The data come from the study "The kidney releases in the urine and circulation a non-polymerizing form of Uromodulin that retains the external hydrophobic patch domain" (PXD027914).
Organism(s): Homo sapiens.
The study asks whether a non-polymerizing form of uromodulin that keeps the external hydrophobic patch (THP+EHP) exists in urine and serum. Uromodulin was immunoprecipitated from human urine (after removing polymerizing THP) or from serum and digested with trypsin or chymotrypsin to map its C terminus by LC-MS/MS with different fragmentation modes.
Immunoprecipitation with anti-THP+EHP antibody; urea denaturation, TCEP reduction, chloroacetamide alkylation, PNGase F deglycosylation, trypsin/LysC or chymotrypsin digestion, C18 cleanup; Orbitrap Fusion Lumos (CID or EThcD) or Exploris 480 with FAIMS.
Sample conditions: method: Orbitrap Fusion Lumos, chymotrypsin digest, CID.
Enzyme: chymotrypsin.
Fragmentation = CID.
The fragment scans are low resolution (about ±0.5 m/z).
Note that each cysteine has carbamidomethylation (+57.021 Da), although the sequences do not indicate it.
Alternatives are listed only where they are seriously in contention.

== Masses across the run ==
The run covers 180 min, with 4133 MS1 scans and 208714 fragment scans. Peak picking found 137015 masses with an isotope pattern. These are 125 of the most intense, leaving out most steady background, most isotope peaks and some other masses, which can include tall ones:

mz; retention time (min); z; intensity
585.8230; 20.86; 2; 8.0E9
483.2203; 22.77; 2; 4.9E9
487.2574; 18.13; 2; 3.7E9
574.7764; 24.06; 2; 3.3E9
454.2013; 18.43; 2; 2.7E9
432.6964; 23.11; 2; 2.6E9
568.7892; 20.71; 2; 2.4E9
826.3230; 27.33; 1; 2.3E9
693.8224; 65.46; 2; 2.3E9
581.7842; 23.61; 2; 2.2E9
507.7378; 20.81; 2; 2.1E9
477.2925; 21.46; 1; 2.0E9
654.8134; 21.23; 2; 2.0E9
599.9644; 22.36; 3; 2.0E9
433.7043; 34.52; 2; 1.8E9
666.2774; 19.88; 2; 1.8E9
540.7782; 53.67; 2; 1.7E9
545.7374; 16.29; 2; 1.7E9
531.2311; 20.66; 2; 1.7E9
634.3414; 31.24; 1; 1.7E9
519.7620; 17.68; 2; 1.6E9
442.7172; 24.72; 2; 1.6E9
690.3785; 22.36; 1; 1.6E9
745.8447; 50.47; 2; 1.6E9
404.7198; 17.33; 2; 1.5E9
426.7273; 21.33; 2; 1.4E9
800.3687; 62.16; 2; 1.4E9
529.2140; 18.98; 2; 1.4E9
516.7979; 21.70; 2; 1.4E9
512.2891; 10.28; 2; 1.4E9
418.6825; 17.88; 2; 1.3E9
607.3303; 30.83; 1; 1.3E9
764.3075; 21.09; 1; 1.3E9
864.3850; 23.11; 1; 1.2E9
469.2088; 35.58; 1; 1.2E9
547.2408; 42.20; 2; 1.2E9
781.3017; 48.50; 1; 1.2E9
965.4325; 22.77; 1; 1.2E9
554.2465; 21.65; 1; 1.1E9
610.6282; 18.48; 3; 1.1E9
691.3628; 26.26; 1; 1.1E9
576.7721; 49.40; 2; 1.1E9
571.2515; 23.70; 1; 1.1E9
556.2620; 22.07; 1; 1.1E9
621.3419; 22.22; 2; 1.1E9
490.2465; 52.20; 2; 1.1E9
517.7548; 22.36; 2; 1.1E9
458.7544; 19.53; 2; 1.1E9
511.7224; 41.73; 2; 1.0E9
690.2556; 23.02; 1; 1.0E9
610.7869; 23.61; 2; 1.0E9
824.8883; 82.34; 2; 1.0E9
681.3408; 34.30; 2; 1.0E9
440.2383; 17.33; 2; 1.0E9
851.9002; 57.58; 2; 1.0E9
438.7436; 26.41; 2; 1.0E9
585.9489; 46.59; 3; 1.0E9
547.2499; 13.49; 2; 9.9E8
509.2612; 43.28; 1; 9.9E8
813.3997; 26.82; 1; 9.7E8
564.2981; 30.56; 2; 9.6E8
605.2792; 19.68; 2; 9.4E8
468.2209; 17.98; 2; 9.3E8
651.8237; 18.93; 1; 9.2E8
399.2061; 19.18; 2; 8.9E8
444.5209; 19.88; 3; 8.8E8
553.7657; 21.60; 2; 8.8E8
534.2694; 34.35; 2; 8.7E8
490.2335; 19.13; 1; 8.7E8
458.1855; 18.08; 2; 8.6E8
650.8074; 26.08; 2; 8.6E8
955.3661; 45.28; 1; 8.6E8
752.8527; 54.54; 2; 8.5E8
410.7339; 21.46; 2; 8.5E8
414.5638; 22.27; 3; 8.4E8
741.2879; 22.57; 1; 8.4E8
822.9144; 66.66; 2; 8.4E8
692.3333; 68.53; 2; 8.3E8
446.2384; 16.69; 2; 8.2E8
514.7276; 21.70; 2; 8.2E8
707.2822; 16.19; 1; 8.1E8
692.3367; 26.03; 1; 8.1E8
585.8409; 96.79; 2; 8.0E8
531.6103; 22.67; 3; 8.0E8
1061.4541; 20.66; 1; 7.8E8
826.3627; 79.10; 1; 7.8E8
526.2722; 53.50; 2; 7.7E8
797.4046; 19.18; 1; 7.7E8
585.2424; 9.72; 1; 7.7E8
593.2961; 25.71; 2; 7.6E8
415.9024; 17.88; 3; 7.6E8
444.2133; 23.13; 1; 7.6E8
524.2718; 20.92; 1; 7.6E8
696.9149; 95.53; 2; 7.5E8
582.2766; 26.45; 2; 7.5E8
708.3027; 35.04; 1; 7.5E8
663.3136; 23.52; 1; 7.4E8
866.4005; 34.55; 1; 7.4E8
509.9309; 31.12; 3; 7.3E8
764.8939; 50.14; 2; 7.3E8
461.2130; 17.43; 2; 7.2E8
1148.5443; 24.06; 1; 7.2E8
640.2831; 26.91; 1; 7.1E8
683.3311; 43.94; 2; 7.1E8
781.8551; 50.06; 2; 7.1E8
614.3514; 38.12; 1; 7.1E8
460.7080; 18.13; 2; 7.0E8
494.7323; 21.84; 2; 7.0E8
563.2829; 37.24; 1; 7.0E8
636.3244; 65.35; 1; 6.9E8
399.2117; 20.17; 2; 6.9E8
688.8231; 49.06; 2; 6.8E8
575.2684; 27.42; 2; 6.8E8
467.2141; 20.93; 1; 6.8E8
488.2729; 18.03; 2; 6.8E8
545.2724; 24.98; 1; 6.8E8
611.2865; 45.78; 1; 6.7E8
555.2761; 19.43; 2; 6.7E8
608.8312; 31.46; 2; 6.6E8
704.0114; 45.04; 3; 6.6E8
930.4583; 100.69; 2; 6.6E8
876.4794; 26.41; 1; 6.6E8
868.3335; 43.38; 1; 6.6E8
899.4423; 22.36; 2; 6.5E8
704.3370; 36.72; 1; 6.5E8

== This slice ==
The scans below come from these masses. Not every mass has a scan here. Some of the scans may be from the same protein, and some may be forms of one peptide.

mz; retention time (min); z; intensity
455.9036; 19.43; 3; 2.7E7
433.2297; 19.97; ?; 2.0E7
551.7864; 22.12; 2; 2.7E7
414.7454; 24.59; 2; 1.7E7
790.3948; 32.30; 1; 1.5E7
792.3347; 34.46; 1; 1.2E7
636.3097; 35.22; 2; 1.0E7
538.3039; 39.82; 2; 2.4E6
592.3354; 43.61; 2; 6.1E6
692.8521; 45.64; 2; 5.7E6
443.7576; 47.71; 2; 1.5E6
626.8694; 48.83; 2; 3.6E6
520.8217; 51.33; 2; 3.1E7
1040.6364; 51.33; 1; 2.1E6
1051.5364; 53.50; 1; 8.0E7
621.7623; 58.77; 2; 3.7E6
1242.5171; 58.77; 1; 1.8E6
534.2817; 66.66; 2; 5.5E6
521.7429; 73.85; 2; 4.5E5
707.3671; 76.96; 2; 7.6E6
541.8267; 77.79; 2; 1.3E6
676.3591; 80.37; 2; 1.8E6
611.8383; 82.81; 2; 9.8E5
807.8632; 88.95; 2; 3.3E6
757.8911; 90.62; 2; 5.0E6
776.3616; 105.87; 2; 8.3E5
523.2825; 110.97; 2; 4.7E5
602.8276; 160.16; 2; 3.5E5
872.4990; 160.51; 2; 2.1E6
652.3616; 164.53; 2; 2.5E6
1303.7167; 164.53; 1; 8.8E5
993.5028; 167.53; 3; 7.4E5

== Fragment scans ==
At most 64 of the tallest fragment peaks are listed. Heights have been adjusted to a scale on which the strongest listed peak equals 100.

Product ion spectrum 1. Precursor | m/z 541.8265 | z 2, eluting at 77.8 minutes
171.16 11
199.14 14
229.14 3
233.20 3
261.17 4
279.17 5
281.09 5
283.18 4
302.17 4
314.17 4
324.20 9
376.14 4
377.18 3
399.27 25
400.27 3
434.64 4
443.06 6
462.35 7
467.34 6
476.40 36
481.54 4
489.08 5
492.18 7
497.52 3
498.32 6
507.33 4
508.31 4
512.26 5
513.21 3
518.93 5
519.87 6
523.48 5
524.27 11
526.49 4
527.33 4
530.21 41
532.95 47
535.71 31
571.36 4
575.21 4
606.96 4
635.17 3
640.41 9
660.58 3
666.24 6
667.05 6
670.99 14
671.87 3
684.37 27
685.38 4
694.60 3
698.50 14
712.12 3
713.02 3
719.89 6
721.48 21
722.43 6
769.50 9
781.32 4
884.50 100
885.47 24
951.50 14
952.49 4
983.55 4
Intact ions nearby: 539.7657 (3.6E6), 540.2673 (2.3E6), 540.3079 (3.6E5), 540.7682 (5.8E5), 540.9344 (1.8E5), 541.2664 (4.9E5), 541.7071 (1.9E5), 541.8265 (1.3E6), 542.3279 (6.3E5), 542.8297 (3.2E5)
Putative peptide: VVDEKLPGLL (prob. 99%)
Fragment ions: 171.16: a2 | 199.14: b2 | 302.17: y3 | 314.17: b3 | 399.27: y4 | 400.27: y4 M+1 | 476.40: b9^2+ | 512.26: y5 | 532.95: p-H2O^2+ | 571.36: b5 | 640.41: y6 | 684.37: b6 | 685.38: b6 M+1 | 769.50: y7 | 884.50: y8 | 885.47: y8 M+1 | 951.50: b9 | 952.49: b9 M+1 | 983.55: y9

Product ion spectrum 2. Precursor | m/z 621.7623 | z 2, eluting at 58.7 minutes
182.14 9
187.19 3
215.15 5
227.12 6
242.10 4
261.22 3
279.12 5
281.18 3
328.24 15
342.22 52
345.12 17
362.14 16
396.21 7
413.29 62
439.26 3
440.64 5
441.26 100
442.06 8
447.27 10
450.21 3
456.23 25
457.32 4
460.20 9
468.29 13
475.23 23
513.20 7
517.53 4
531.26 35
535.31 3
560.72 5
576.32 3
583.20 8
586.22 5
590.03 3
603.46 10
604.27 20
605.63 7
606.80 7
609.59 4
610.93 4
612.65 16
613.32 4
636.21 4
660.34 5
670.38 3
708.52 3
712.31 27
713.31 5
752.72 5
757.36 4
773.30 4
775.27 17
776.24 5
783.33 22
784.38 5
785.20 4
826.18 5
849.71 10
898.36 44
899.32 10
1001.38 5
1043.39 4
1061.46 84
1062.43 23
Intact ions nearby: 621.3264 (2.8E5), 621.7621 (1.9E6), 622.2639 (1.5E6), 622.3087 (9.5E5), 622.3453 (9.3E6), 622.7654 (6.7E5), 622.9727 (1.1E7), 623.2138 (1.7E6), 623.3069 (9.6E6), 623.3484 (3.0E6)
Putative peptide: LQPEDEADYY (prob. 99%)
Fragment ions: 182.14: y1 | 242.10: b2 | 345.12: y2 | 450.21: b4-H2O | 460.20: y3 | 468.29: b4 | 513.20: y4-H2O | 531.26: y4 | 583.20: b5 | 612.65: p-H2O^2+ | 660.34: y5 | 712.31: b6 | 713.31: b6 M+1 | 757.36: y6-H2O | 775.27: y6 | 776.24: y6 M+1 | 783.33: b7 | 784.38: b7 M+1 | 898.36: b8 | 899.32: b8 M+1 | 1001.38: y8 | 1043.39: b9-H2O | 1061.46: b9 | 1062.43: b9 M+1

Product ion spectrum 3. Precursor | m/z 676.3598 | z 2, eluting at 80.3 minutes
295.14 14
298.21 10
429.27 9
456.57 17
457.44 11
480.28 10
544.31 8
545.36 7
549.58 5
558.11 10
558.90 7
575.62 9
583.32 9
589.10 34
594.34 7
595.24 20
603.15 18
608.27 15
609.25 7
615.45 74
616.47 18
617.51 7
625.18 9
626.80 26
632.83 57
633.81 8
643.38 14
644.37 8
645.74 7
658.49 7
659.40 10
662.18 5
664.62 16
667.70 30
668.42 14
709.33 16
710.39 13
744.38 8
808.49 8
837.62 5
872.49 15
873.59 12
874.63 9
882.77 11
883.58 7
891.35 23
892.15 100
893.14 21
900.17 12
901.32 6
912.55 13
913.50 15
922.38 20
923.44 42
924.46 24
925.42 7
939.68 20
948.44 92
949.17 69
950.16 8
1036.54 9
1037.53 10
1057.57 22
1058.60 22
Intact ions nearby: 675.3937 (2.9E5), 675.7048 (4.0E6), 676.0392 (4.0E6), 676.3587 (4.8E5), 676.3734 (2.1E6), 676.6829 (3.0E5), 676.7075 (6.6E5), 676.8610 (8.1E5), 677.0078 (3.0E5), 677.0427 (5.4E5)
Putative peptide: TTLIDVTKGQFE (prob. 99%)
Fragment ions: 295.14: y2 | 298.21: b3-H2O | 429.27: b4 | 480.28: y4 | 544.31: b5 | 608.27: y5 | 609.25: y5 M+1 | 643.38: b6 | 709.33: y6 | 744.38: b7 | 808.49: y7 | 872.49: b8 | 912.55: b9-NH3 | 923.44: y8 | 924.46: y8 M+1 | 1036.54: y9 | 1057.57: b10

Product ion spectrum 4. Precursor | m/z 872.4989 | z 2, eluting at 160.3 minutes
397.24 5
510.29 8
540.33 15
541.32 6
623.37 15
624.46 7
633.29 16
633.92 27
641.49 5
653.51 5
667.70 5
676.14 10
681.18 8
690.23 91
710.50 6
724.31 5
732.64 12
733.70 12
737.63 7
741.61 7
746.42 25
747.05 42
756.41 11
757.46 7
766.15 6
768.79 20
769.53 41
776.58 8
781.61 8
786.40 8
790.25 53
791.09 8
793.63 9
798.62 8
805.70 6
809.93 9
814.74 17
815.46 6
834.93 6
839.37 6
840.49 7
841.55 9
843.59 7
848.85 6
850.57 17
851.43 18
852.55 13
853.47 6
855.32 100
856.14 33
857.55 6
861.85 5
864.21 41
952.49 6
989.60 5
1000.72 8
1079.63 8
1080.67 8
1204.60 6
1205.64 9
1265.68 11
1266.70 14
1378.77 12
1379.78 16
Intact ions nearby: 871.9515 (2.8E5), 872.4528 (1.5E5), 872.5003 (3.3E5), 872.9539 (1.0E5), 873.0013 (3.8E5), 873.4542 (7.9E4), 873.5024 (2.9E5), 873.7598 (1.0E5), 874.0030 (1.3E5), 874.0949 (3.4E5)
Putative peptide: KGIAAVTDIPLGEIISF (prob. 99%)
Fragment ions: 540.33: b6 | 541.32: b6 M+1 | 623.37: b7-H2O | 641.49: b7 | 690.23: b14^2+ | 746.42: b15^2+ | 756.41: b8 | 790.25: b16^2+ | 841.55: a9 | 851.43: b9-H2O | 857.55: y8-H2O | 1079.63: b11 | 1204.60: y11 | 1265.68: b13 | 1378.77: b14

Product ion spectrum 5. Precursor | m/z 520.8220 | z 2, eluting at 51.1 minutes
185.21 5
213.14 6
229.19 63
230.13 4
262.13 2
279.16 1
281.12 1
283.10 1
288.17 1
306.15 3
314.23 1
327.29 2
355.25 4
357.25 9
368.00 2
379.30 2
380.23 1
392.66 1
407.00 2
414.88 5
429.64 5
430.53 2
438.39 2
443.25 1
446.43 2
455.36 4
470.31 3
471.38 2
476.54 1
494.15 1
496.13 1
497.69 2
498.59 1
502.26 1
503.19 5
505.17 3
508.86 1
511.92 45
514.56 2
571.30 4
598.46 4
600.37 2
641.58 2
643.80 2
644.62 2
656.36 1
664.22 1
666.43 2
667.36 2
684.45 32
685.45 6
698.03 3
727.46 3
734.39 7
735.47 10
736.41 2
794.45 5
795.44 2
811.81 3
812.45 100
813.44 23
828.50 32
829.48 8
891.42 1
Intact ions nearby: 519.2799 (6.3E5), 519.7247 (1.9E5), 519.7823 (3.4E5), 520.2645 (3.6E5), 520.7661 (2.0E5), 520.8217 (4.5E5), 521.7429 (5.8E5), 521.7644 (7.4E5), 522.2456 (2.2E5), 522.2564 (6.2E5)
Putative peptide: VITEQLKPL (prob. 99%)
Fragment ions: 185.21: a2 | 213.14: b2 | 229.19: y2 | 357.25: y3 | 414.88: y7^2+ | 470.31: y4 | 511.92: p-H2O^2+ | 571.30: b5 | 598.46: y5 | 666.43: b6-H2O | 684.45: b6 | 685.45: b6 M+1 | 727.46: y6 | 794.45: b7-H2O | 812.45: b7 | 813.44: b7 M+1 | 828.50: y7 | 829.48: y7 M+1

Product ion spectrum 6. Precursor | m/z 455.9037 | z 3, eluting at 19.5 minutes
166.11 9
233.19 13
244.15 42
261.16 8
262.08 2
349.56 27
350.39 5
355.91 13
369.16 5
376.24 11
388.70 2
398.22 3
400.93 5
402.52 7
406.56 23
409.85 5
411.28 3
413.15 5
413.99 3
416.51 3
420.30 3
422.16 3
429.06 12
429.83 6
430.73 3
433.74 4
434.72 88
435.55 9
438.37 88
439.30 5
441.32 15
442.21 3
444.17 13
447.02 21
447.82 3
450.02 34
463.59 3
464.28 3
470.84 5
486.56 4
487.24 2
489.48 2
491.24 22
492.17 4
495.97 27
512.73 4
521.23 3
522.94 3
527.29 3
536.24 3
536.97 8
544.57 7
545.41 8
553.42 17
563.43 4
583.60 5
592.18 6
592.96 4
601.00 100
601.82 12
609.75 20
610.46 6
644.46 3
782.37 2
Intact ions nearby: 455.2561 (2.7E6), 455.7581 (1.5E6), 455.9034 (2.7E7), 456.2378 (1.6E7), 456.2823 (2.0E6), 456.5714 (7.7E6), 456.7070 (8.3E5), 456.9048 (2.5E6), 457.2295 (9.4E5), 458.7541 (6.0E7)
Putative peptide: FLDDRRTPAKM(ox) (prob. 99%)
Fragment ions: 166.11: y1 | 233.19: a2 | 261.16: b2 | 376.24: b3 | 438.37: y7^2+ | 450.02: p-H2O^3+ | 491.24: b4 | 492.17: b4 M+1 | 495.97: y8^2+ | 553.42: y9^2+ | 563.43: y5 | 601.00: b10^2+ | 609.75: y10^2+

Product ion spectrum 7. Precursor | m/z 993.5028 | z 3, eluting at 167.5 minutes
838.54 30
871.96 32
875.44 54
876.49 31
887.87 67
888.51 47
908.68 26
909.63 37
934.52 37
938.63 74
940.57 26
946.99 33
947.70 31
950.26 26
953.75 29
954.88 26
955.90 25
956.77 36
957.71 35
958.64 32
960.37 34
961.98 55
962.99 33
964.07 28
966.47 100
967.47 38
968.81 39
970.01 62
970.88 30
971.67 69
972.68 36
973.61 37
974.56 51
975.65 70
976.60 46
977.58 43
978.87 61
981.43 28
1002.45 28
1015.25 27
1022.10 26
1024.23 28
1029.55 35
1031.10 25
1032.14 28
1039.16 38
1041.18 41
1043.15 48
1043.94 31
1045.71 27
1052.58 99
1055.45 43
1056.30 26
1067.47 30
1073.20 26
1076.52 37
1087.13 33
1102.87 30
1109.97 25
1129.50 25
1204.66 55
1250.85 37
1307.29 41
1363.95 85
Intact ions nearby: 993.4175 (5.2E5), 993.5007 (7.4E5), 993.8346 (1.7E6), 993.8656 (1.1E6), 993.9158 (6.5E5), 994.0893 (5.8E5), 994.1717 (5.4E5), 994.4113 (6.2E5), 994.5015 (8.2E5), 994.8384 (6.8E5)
Against scan 4, this peptide measures about 1234.50 Da heavier. The peaks in common include that scan's y11. Shifted by that mass, divided by the ion's charge: that scan's b14^2+ to 1307.29 (b25^2+ here), b15^2+ to 1363.95 (b26^2+ here).
Putative peptide: GNFPGPFEEEMKGIAAVTDIPLGEIISF (prob. 90%)
Fragment ions: 838.54: b16^2+ | 875.44: y8 | 876.49: y8 M+1 | 975.65: b9 | 976.60: b9 M+1 | 1052.58: b20^2+ | 1067.47: y20^2+ | 1204.66: y11 | 1250.85: b24^2+ | 1307.29: b25^2+ | 1363.95: b26^2+

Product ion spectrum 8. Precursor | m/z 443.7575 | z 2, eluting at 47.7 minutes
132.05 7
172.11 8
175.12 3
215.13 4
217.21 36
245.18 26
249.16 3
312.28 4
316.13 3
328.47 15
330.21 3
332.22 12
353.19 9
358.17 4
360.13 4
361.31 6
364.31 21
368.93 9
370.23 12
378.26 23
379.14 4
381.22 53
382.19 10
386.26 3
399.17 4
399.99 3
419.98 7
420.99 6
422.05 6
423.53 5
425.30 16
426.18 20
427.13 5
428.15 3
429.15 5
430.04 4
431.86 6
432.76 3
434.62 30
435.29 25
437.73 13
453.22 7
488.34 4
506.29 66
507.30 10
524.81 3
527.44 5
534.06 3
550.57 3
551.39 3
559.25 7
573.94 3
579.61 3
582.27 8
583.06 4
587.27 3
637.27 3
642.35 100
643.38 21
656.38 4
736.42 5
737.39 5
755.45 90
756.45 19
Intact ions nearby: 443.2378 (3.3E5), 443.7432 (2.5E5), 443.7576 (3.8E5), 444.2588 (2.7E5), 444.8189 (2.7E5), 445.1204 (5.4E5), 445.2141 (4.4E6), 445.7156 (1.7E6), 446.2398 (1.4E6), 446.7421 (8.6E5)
Putative peptide: MLDKAPVL (prob. 99%)
Fragment ions: 132.05: y1 | 217.21: a2 | 245.18: b2 | 332.22: a3 | 360.13: b3 | 378.26: y7^2+ or b7^2+ | 399.17: y4 | 434.62: p-H2O^2+ | 488.34: b4 | 527.44: y5 | 559.25: b5 | 642.35: y6 | 643.38: y6 M+1 | 656.38: b6 | 755.45: y7 | 756.45: y7 M+1

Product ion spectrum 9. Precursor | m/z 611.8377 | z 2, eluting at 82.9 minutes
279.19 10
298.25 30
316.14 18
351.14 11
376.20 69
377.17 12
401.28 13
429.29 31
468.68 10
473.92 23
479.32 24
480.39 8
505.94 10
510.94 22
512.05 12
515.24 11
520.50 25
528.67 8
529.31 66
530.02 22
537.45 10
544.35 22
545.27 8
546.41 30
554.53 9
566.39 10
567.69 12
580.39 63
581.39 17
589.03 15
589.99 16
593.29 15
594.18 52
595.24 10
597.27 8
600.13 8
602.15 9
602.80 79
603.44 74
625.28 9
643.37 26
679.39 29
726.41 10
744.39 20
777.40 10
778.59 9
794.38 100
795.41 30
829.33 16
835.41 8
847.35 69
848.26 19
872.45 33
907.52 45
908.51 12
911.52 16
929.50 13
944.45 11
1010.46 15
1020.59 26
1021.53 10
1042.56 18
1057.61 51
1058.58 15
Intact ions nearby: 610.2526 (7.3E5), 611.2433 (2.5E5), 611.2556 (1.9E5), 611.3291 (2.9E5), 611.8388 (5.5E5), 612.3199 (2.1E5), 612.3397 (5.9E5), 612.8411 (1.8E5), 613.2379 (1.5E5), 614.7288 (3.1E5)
Relative to scan 3, this peptide measures about 129.04 Da lighter. The peaks in common include that scan's b4, b5, b6, b7, b8 and b10. Moved by the same mass: scan 3's y4 to 351.14 (y3 here), y5 to 479.32 (y4 here), y6 to 580.39 (y5 here), y7 to 679.39 (y6 here), y8 to 794.38 (y7 here).
Putative peptide: TTLIDVTKGQF (prob. 99%)
Fragment ions: 298.25: b3-H2O | 316.14: b3 | 351.14: y3 | 401.28: a4 | 429.29: b4 | 479.32: y4 | 480.39: y4 M+1 | 510.94: y9^2+ | 529.31: b10^2+ | 544.35: b5 | 545.27: b5 M+1 | 580.39: y5 | 581.39: y5 M+1 | 602.80: p-H2O^2+ | 625.28: b6-H2O | 643.37: b6 | 679.39: y6 | 726.41: b7-H2O | 744.39: b7 | 777.40: y7-NH3 | 794.38: y7 | 795.41: y7 M+1 | 872.45: b8 | 907.52: y8 | 908.51: y8 M+1 | 911.52: b9-H2O | 929.50: b9 | 1020.59: y9 | 1021.53: y9 M+1 | 1057.61: b10 | 1058.58: b10 M+1

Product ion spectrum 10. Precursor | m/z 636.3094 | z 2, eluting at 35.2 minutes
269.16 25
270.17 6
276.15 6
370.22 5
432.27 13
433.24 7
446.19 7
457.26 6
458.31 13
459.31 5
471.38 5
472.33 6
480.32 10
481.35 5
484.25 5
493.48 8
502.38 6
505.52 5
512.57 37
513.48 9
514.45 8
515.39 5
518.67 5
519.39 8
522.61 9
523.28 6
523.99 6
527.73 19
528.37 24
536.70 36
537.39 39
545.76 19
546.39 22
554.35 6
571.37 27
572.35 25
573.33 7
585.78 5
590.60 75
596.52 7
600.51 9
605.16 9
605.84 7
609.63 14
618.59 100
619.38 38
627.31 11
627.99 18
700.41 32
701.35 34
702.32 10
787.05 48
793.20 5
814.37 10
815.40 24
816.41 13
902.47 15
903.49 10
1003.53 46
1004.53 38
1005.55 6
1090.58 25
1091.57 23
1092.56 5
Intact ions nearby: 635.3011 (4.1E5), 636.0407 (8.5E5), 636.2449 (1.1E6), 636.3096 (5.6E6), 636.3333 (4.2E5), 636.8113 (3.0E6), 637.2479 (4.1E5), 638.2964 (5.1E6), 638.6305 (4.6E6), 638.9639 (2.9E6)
Putative peptide: TRTVLEN(deam)STSY (prob. 95%)
Fragment ions: 269.16: y2 | 370.22: y3 | 457.26: y4 | 458.31: b4 | 459.31: b4 M+1 | 545.76: b10^2+ | 571.37: b5 | 585.78: y10^2+ | 627.31: p-H2O^2+ | 700.41: b6 | 701.35: y6 | 702.32: y6 M+1 | 814.37: y7 | 815.40: b7 | 816.41: b7 M+1 | 902.47: b8 | 903.49: b8 M+1 | 1003.53: b9 | 1090.58: b10

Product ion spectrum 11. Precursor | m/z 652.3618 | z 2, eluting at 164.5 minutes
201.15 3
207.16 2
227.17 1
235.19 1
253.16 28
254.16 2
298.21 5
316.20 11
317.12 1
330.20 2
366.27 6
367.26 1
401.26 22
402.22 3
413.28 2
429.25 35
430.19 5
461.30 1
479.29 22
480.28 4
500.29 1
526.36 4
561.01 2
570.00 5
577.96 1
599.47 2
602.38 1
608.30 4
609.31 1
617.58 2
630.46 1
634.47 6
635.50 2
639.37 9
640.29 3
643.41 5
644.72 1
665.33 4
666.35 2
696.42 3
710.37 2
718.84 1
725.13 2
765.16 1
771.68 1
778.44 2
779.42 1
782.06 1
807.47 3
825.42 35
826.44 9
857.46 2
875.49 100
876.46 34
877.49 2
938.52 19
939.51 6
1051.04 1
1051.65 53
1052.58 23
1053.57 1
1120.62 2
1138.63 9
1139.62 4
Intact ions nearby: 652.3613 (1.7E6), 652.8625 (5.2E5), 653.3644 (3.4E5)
Compared with scan 4, this peptide measures about 440.27 Da lighter. Shifted by that mass: scan 4's b7 to 201.15 (b2 here), b8 to 316.20 (b3 here), b11 to 639.37 (b6 here), b13 to 825.42 (b8 here), b14 to 938.52 (b9 here).
Putative peptide: VTDIPLGEIISF (prob. 99%)
Fragment ions: 201.15: b2 | 253.16: y2 | 298.21: b3-H2O | 316.20: b3 | 366.27: y3 | 367.26: y3 M+1 | 401.26: a4 | 429.25: b4 | 430.19: b4 M+1 | 479.29: y4 | 480.28: y4 M+1 | 526.36: b5 | 608.30: y5 | 609.31: y5 M+1 | 639.37: b6 | 640.29: b6 M+1 | 643.41: p-H2O^2+ | 665.33: y6 | 666.35: y6 M+1 | 696.42: b7 | 807.47: b8-H2O | 825.42: b8 | 826.44: b8 M+1 | 857.46: y8-H2O | 875.49: y8 | 876.46: y8 M+1 | 938.52: b9 | 939.51: b9 M+1 | 1051.65: b10 | 1052.58: b10 M+1 | 1138.63: b11 | 1139.62: b11 M+1

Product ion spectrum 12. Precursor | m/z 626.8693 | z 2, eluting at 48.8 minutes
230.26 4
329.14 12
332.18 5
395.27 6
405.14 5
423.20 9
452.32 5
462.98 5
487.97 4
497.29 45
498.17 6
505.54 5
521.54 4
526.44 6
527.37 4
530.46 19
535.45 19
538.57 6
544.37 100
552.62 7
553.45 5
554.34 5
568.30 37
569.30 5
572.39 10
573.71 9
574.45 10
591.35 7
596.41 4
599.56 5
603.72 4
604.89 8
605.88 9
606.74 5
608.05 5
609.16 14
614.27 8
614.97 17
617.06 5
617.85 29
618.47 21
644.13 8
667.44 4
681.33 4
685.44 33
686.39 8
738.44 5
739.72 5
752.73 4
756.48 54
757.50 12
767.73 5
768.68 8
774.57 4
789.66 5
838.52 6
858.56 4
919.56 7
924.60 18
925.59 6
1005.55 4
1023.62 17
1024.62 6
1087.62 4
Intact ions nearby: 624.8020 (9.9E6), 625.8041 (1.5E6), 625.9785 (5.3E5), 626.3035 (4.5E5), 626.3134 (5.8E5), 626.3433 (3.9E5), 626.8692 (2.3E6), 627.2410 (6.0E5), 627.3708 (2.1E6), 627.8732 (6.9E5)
Putative peptide: TKTKILAPAYF (prob. 99%)
Fragment ions: 230.26: b2 | 329.14: y2 | 497.29: y4 | 498.17: y4 M+1 | 535.45: b10-H2O^2+ | 544.37: b10^2+ or a5 | 568.30: y5 | 569.30: y5 M+1 | 572.39: b5 | 617.85: p-H2O^2+ | 667.44: b6-H2O | 681.33: y6 | 685.44: b6 | 686.39: b6 M+1 | 738.44: b7-H2O | 756.48: b7 | 757.50: b7 M+1 | 924.60: b9 | 925.59: b9 M+1 | 1005.55: y9-H2O | 1023.62: y9 | 1024.62: y9 M+1 | 1087.62: b10

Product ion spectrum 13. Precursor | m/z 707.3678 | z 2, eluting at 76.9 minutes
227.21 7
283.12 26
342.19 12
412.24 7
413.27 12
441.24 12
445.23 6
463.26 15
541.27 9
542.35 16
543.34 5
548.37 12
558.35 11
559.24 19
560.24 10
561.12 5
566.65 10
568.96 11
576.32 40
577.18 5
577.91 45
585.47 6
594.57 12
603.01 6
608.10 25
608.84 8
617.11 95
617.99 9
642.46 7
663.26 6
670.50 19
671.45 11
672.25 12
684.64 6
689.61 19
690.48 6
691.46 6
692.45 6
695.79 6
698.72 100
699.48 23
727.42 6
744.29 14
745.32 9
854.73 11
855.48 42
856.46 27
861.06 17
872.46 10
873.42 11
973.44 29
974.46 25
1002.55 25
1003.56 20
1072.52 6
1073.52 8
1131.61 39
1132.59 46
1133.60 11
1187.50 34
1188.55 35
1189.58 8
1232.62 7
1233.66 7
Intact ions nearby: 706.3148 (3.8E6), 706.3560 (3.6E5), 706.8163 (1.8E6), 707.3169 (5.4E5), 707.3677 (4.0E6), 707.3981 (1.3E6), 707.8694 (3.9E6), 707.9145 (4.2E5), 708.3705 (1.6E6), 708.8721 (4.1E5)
Putative peptide: LIDVTKGQFETY (prob. 99%)
Fragment ions: 227.21: b2 | 283.12: y2 | 342.19: b3 | 412.24: y3 | 413.27: a4 | 441.24: b4 | 541.27: y4-H2O | 542.35: b5 | 543.34: b5 M+1 | 559.24: y4 | 585.47: y10-H2O^2+ | 594.57: y10^2+ | 617.11: b11^2+ | 642.46: a6 | 670.50: b6 | 698.72: p-H2O^2+ | 727.42: b7 | 744.29: y6 | 855.48: b8 | 856.46: b8 M+1 | 872.46: y7 | 973.44: y8 | 1002.55: b9 | 1003.56: b9 M+1 | 1072.52: y9 | 1131.61: b10 | 1187.50: y10 | 1232.62: b11

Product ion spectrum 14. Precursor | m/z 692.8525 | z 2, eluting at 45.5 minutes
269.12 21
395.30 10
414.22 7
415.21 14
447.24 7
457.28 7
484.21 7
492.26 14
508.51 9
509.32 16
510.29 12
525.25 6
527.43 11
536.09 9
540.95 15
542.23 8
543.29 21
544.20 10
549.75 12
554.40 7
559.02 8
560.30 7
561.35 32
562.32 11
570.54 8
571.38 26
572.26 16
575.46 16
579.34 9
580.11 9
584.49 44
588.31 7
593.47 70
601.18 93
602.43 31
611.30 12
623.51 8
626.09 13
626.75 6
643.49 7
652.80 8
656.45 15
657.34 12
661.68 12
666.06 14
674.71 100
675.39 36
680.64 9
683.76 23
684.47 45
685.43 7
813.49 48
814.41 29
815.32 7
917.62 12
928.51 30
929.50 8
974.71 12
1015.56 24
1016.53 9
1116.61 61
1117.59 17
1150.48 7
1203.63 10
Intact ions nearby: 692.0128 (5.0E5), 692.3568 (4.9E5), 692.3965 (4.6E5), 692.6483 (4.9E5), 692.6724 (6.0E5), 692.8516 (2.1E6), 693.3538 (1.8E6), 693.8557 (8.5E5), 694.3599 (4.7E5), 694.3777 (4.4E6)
Relative to scan 10, this peptide measures about 113.09 Da heavier. Recurring here: that scan's y2, y4 and y7. Moved by the same mass: that scan's b4 to 571.38 (b5 here), b6 to 813.49 (b7 here), b7 to 928.51 (b8 here), b8 to 1015.56 (b9 here), b9 to 1116.61 (b10 here).
Putative peptide: LTRTVLEN(deam)STSY (prob. 98%)
Fragment ions: 269.12: y2 | 457.28: y4 | 508.51: b9^2+ | 543.29: a5 | 554.40: b5-NH3 | 571.38: b5 | 572.26: y5 | 602.43: b11^2+ | 656.45: a6 | 683.76: p-H2O^2+ | 813.49: b7 | 814.41: y7 | 815.32: y7 M+1 | 928.51: b8 | 929.50: b8 M+1 | 1015.56: b9 | 1016.53: b9 M+1 | 1116.61: b10 | 1117.59: b10 M+1 | 1203.63: b11

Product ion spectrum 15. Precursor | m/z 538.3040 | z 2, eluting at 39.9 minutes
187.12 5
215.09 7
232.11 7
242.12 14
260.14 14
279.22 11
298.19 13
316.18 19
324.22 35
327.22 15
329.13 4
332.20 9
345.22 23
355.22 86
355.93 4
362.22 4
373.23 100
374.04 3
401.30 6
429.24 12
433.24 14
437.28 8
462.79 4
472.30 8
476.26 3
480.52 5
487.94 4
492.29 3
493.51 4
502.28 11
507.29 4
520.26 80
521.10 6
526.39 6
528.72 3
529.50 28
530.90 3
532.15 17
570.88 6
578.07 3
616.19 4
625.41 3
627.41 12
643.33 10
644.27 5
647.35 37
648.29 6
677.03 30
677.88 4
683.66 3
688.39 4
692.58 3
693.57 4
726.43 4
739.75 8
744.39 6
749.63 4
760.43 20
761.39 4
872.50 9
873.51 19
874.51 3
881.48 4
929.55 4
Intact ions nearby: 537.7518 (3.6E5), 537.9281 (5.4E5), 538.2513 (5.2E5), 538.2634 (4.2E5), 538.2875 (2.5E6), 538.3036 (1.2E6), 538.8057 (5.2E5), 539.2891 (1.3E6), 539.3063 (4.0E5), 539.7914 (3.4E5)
Relative to scan 9, the neutral mass is about 147.07 Da lighter. Recurring here: that scan's b3, b4, b6, b7, b8 and b9. Moved by the same mass: scan 9's y4 to 332.20 (y3 here), y5 to 433.24 (y4 here), y7 to 647.35 (y6 here), y8 to 760.43 (y7 here), y9 to 873.51 (y8 here).
Putative peptide: TTLIDVTKGQ (prob. 99%)
Fragment ions: 187.12: y2-NH3 | 298.19: b3-H2O | 316.18: b3 | 324.22: y6^2+ | 332.20: y3 | 401.30: a4 | 429.24: b4 | 433.24: y4 | 529.50: p-H2O^2+ | 625.41: b6-H2O | 643.33: b6 | 644.27: b6 M+1 | 647.35: y6 | 648.29: y6 M+1 | 726.43: b7-H2O | 744.39: b7 | 760.43: y7 | 761.39: y7 M+1 | 872.50: b8 | 873.51: y8 | 874.51: y8 M+1 | 929.55: b9

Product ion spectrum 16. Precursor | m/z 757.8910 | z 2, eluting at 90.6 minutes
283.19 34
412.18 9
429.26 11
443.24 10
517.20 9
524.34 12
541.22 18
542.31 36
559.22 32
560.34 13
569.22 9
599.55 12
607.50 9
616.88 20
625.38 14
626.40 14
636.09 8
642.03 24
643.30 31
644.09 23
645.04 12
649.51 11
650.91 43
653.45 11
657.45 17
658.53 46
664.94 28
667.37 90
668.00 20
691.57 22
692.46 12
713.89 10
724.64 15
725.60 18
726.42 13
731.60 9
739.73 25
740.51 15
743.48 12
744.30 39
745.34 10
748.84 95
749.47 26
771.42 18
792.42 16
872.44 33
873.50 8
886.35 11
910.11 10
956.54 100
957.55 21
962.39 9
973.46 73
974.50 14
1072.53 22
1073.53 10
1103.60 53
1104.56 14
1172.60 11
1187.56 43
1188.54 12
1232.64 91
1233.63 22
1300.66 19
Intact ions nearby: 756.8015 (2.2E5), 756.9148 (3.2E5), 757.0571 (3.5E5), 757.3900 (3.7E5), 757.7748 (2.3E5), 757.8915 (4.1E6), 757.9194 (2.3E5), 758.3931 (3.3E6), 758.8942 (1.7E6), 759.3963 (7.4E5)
Compared with scan 13, the neutral mass is about 101.05 Da heavier. Shared peaks include scan 13's y2, y3, y4, y6, y7, y8, y9 and y10. Shifted by that mass: that scan's b3 to 443.24 (b4 here), b4 to 542.31 (b5 here), b5 to 643.30 (b6 here), b6 to 771.42 (b7 here), b8 to 956.54 (b9 here).
Putative peptide: TLIDVTKGQFETY (prob. 99%)
Fragment ions: 283.19: y2 | 412.18: y3 | 443.24: b4 | 524.34: b5-H2O | 541.22: y4-H2O | 542.31: b5 | 559.22: y4 | 560.34: y4 M+1 | 625.38: b6-H2O | 643.30: b6 | 650.91: y11^2+ | 667.37: b12^2+ | 743.48: a7 | 744.30: y6 | 745.34: y6 M+1 | 748.84: p-H2O^2+ | 771.42: b7 | 872.44: y7 | 873.50: y7 M+1 | 956.54: b9 | 957.55: b9 M+1 | 973.46: y8 | 974.50: y8 M+1 | 1072.53: y9 | 1073.53: y9 M+1 | 1103.60: b10 | 1104.56: b10 M+1 | 1187.56: y10 | 1188.54: y10 M+1 | 1232.64: b11 | 1233.63: b11 M+1 | 1300.66: y11

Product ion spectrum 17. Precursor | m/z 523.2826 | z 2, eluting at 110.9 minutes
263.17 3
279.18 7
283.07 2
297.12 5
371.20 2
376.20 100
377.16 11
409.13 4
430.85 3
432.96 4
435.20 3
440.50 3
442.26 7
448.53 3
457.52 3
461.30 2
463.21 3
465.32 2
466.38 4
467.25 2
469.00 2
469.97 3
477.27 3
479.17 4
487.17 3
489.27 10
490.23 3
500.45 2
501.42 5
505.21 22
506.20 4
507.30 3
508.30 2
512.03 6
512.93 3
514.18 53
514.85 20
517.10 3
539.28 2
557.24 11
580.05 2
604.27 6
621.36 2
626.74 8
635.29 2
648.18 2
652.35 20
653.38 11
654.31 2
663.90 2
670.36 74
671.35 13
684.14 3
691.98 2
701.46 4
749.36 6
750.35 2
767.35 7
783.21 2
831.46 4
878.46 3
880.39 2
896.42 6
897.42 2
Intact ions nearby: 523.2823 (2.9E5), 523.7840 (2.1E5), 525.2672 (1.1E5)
Putative peptide: TINLDLPPY (prob. 99%)
Fragment ions: 279.18: y2 | 376.20: y3 | 377.16: y3 M+1 | 442.26: b4 | 489.27: y4 | 490.23: y4 M+1 | 514.18: p-H2O^2+ | 539.28: b5-H2O | 557.24: b5 | 604.27: y5 | 652.35: b6-H2O | 670.36: b6 | 671.35: b6 M+1 | 749.36: b7-H2O | 767.35: b7 | 831.46: y7

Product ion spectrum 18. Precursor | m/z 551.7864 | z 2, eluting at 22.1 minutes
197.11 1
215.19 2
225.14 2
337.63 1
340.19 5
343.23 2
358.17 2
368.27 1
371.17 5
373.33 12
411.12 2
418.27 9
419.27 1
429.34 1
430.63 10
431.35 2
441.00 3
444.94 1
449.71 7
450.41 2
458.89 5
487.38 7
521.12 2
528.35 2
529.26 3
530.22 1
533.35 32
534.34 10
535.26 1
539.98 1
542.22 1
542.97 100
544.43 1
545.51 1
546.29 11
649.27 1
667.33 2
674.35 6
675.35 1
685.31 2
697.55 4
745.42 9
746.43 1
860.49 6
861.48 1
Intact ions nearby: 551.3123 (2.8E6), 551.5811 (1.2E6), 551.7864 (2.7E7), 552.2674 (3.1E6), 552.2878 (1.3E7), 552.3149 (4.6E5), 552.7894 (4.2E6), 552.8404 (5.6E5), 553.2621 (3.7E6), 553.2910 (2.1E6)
Putative peptide: ELDAKQGRW (prob. 99%)
Fragment ions: 340.19: b3-H2O | 373.33: y6^2+ | 418.27: y3 | 419.27: y3 M+1 | 430.63: y7^2+ | 449.71: b8^2+ | 487.38: y8^2+ | 542.97: p-H2O^2+ | 546.29: y4 | 667.33: b6-H2O | 674.35: y5 | 675.35: y5 M+1 | 685.31: b6 | 745.42: y6 | 746.43: y6 M+1 | 860.49: y7 | 861.48: y7 M+1

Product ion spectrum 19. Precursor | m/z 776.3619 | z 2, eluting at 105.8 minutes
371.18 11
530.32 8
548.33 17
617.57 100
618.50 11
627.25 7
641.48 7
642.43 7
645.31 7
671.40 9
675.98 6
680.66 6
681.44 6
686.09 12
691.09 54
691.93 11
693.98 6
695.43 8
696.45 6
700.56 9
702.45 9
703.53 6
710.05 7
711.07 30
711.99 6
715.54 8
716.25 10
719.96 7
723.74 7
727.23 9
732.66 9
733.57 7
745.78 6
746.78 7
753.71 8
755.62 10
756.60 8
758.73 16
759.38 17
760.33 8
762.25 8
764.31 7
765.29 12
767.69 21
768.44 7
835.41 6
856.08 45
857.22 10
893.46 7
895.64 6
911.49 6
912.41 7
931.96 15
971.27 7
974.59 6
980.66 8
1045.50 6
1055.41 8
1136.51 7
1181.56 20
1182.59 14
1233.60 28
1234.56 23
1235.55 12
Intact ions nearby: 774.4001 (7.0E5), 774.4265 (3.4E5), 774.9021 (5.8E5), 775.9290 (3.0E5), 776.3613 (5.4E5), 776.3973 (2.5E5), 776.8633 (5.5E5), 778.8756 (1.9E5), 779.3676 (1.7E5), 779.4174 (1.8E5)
Putative peptide: GNFPGPFEEEMKGI (prob. 80%)
Fragment ions: 617.57: y11^2+ | 691.09: y12^2+ | 711.07: b13^2+ | 767.69: p-H2O^2+ | 835.41: y7 | 1136.51: y10 | 1233.60: y11 | 1234.56: y11 M+1

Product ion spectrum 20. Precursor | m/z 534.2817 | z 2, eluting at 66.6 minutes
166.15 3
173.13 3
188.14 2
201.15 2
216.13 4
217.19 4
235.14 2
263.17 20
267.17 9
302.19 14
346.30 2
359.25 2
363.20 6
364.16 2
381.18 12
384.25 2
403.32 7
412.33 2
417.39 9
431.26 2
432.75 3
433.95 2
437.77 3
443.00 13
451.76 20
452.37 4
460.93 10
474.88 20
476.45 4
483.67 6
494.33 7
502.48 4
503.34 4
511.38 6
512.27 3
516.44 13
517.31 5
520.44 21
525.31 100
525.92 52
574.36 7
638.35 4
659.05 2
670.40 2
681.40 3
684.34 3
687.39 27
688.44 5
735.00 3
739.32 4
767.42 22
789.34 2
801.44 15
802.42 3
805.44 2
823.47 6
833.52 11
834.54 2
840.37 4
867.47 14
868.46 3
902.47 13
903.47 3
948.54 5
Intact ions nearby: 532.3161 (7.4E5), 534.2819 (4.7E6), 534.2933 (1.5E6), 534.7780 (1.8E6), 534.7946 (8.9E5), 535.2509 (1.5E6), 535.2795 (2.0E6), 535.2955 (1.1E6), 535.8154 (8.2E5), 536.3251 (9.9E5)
Putative peptide: SLKNMINTF (prob. 99%)
Fragment ions: 166.15: y1 | 173.13: a2 | 201.15: b2 | 267.17: y2 | 363.20: y3-H2O | 381.18: y3 | 451.76: b8^2+ | 494.33: y4 | 525.31: p-H2O^2+ | 574.36: b5 | 670.40: b6-NH3 | 687.39: b6 | 688.44: b6 M+1 | 739.32: y6 | 801.44: b7 | 802.42: b7 M+1 | 867.47: y7 | 868.46: y7 M+1 | 902.47: b8 | 903.47: b8 M+1

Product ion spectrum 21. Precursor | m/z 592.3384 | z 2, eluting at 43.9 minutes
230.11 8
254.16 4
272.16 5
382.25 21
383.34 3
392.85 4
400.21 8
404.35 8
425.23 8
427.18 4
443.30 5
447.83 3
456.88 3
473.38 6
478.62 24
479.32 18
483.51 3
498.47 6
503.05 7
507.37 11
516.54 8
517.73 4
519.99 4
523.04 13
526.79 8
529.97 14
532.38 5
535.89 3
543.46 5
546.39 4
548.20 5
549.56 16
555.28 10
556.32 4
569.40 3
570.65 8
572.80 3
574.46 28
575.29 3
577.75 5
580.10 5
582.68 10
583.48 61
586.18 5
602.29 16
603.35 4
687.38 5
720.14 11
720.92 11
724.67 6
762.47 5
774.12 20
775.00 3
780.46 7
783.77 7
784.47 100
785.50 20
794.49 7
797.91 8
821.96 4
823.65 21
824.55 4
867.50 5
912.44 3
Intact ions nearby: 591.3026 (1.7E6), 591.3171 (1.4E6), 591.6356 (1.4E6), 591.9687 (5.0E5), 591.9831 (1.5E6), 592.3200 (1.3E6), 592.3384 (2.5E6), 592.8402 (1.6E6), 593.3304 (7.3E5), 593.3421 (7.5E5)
Putative peptide: GLTQPPSVSKGL (prob. 99%)
Fragment ions: 254.16: b3-H2O | 272.16: b3 | 382.25: b4-H2O | 400.21: b4 | 404.35: y4 | 479.32: b5-H2O | 507.37: y10^2+ | 583.48: p-H2O^2+ | 687.38: y7 | 762.47: b8-H2O | 780.46: b8 | 784.47: y8 | 785.50: y8 M+1 | 867.50: b9 | 912.44: y9

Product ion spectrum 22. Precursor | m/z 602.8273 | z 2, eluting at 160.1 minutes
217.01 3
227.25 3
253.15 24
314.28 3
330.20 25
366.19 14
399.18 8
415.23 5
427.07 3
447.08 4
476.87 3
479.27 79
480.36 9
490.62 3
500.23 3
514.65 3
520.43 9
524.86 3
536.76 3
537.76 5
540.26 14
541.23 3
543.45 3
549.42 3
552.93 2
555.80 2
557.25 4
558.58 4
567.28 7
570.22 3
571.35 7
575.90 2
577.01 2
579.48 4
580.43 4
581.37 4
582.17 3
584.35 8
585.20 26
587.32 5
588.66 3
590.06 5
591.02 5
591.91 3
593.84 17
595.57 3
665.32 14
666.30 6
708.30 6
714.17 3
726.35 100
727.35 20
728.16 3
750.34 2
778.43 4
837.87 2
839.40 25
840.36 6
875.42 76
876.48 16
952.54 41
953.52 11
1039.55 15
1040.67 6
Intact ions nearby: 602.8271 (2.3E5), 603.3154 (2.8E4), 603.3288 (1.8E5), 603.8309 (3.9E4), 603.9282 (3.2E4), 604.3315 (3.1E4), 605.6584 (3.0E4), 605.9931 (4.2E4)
Compared with scan 11, the neutral mass is about 99.07 Da lighter. The peaks in common include scan 11's y2, y3, y4, y6 and y8. Shifted by that mass: that scan's b3 to 217.01 (b2 here), b4 to 330.20 (b3 here), b6 to 540.26 (b5 here), b8 to 726.35 (b7 here), b9 to 839.40 (b8 here).
Putative peptide: TDIPLGEIISF (prob. 99%)
Fragment ions: 217.01: b2 | 253.15: y2 | 330.20: b3 | 366.19: y3 | 399.18: a4 | 479.27: y4 | 480.36: y4 M+1 | 540.26: b5 | 541.23: b5 M+1 | 593.84: p-H2O^2+ | 665.32: y6 | 666.30: y6 M+1 | 708.30: b7-H2O | 726.35: b7 | 727.35: b7 M+1 | 778.43: y7 | 839.40: b8 | 840.36: b8 M+1 | 875.42: y8 | 876.48: y8 M+1 | 952.54: b9 | 953.52: b9 M+1 | 1039.55: b10 | 1040.67: b10 M+1

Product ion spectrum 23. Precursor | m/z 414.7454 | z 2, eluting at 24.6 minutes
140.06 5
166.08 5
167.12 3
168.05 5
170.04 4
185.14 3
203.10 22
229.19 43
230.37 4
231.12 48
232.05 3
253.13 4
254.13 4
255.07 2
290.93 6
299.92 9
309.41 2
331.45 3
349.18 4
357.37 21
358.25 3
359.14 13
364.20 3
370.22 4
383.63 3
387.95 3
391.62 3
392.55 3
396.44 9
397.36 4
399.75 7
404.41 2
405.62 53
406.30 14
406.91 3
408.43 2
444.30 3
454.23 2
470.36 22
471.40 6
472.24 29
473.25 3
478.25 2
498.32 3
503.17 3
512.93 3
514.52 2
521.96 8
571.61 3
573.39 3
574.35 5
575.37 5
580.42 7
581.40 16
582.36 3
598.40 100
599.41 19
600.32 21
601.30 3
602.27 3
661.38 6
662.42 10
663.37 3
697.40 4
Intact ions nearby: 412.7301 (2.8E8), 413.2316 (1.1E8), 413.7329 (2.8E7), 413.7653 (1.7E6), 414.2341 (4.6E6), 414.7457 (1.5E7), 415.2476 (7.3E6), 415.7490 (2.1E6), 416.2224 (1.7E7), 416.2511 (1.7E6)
Compared with scan 5, this peptide measures about 212.15 Da lighter. Recurring here: scan 5's y2, y3, y4 and y5. Moved by the same mass: that scan's b5 to 359.14 (b3 here), b6 to 472.24 (b4 here), b7 to 600.32 (b5 here).
Putative peptide: TEQLKPL (prob. 99%)
Fragment ions: 203.10: a2 | 229.19: y2 | 231.12: b2 | 299.92: y5^2+ | 357.37: y3 | 358.25: y3 M+1 | 359.14: b3 | 405.62: p-H2O^2+ | 454.23: b4-H2O | 470.36: y4 | 471.40: y4 M+1 | 472.24: b4 | 473.25: b4 M+1 | 581.40: y5-NH3 | 598.40: y5 | 599.41: y5 M+1 | 600.32: b5 | 601.30: b5 M+1 | 697.40: b6

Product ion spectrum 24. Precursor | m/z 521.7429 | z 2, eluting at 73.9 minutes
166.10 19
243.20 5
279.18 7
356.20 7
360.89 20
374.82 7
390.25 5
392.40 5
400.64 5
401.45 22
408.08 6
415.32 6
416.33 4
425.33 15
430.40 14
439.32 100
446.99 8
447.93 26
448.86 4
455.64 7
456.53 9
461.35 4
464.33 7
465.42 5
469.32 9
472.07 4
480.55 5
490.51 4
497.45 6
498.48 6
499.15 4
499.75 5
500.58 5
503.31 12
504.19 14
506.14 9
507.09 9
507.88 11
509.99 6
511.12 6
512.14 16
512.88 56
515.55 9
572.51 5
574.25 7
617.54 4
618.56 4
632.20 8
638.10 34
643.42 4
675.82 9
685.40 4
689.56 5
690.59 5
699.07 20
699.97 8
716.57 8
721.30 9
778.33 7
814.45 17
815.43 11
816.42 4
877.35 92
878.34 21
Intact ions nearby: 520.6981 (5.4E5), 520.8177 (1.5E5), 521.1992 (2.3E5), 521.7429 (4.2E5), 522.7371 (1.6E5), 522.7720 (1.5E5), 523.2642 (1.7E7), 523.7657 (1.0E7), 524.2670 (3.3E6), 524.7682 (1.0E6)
Putative peptide: GRNMDFGVF (prob. 98%)
Fragment ions: 166.10: y1 | 439.32: b8^2+ | 469.32: y4 | 512.88: p-H2O^2+ | 574.25: b5 | 721.30: b6 | 778.33: b7 | 877.35: b8 | 878.34: b8 M+1

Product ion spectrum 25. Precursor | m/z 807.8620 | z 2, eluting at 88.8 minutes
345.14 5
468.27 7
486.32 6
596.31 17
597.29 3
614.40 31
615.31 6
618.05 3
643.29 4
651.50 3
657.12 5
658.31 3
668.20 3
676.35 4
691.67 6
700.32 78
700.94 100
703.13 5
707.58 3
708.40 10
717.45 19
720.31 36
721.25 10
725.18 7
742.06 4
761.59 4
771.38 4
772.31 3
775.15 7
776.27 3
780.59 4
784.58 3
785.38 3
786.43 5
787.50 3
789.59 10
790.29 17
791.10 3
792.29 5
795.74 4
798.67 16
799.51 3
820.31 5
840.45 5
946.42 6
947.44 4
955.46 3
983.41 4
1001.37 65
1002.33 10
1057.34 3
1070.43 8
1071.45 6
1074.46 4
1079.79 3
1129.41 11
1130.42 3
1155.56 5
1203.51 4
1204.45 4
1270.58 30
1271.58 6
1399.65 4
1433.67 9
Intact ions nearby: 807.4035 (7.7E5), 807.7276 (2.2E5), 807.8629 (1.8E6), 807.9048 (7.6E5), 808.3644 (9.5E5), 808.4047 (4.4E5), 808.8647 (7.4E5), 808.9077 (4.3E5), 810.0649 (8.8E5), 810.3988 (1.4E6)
Compared with scan 2, the neutral mass is about 372.20 Da heavier. The peaks in common include that scan's y2, y6 and y8. Shifted by that mass: scan 2's b2 to 614.40 (b6 here), b4 to 840.45 (b8 here), b5 to 955.46 (b9 here), b7 to 1155.56 (b11 here), b8 to 1270.58 (b12 here).
Putative peptide: TITGLQPEDEADYY (prob. 99%)
Fragment ions: 345.14: y2 | 468.27: b5-H2O | 486.32: b5 | 596.31: b6-H2O | 614.40: b6 | 615.31: b6 M+1 | 775.15: y6 | 776.27: y6 M+1 | 798.67: p-H2O^2+ | 840.45: b8 | 955.46: b9 | 983.41: y8-H2O | 1001.37: y8 | 1002.33: y8 M+1 | 1129.41: y9 | 1130.42: y9 M+1 | 1155.56: b11 | 1270.58: b12 | 1271.58: b12 M+1 | 1433.67: b13

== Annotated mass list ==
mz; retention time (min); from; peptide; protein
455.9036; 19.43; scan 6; FLDDRRTPAKM(ox); ASAH1
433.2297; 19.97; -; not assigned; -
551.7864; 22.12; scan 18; ELDAKQGRW; ASAH1
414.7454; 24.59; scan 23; TEQLKPL; ASAH1 (or a close relative)
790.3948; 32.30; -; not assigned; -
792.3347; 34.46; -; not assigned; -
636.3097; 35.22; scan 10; TRTVLEN(deam)STSY; ASAH1
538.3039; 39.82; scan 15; TTLIDVTKGQ; ASAH1
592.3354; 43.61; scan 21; GLTQPPSVSKGL; IGLV10-54
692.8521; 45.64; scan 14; LTRTVLEN(deam)STSY; ASAH1
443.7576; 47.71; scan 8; MLDKAPVL; ASAH1
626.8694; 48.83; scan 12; TKTKILAPAYF; ASAH1
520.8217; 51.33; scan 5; VITEQLKPL; ASAH1
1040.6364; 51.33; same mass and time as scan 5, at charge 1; VITEQLKPL; ASAH1
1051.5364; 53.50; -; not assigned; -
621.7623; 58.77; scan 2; LQPEDEADYY; IGLV10-54 (or a close relative)
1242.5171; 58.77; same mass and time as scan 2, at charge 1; LQPEDEADYY; IGLV10-54 (or a close relative)
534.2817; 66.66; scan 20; SLKNMINTF; ASAH1
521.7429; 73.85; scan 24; GRNMDFGVF; ASAH1
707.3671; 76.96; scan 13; LIDVTKGQFETY; ASAH1
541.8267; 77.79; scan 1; VVDEKLPGLL; ASAH1
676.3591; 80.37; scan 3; TTLIDVTKGQFE; ASAH1
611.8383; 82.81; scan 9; TTLIDVTKGQF; ASAH1
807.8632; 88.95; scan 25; TITGLQPEDEADYY; IGLV10-54
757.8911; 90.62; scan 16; TLIDVTKGQFETY; ASAH1
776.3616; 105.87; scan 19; GNFPGPFEEEMKGI (uncertain); ASAH1, if the peptide is right
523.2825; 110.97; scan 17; TINLDLPPY; ASAH1
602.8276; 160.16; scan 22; TDIPLGEIISF; ASAH1
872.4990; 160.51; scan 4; KGIAAVTDIPLGEIISF; ASAH1
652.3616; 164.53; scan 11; VTDIPLGEIISF; ASAH1
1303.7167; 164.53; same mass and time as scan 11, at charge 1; VTDIPLGEIISF; ASAH1
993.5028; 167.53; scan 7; GNFPGPFEEEMKGIAAVTDIPLGEIISF; ASAH1

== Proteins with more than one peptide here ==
- Scans 1, 3, 4, 5, 6, 7, 8, 9, 10, 11, 12, 13, 14, 15, 16, 17, 18, 20, 22, 23 and 24: 21 peptides of Acid ceramidase (ASAH1, Q13510). These scans cover residues 51-59, 66-73, 79-87, 96-133, 158-166, 177-185, 252-263, 271-281, 306-314, 329-339 and 371-384 of its 395 residues. 1 of the peptides could also come from a close relative. Scan 19 may belong here too.
- Scans 2, 21 and 25: 3 peptides of Immunoglobulin lambda variable 10-54 (IGLV10-54, A0A075B6I4). These scans cover residues 22-33 and 94-107 of its 117 residues. 1 of the peptides could also come from a close relative.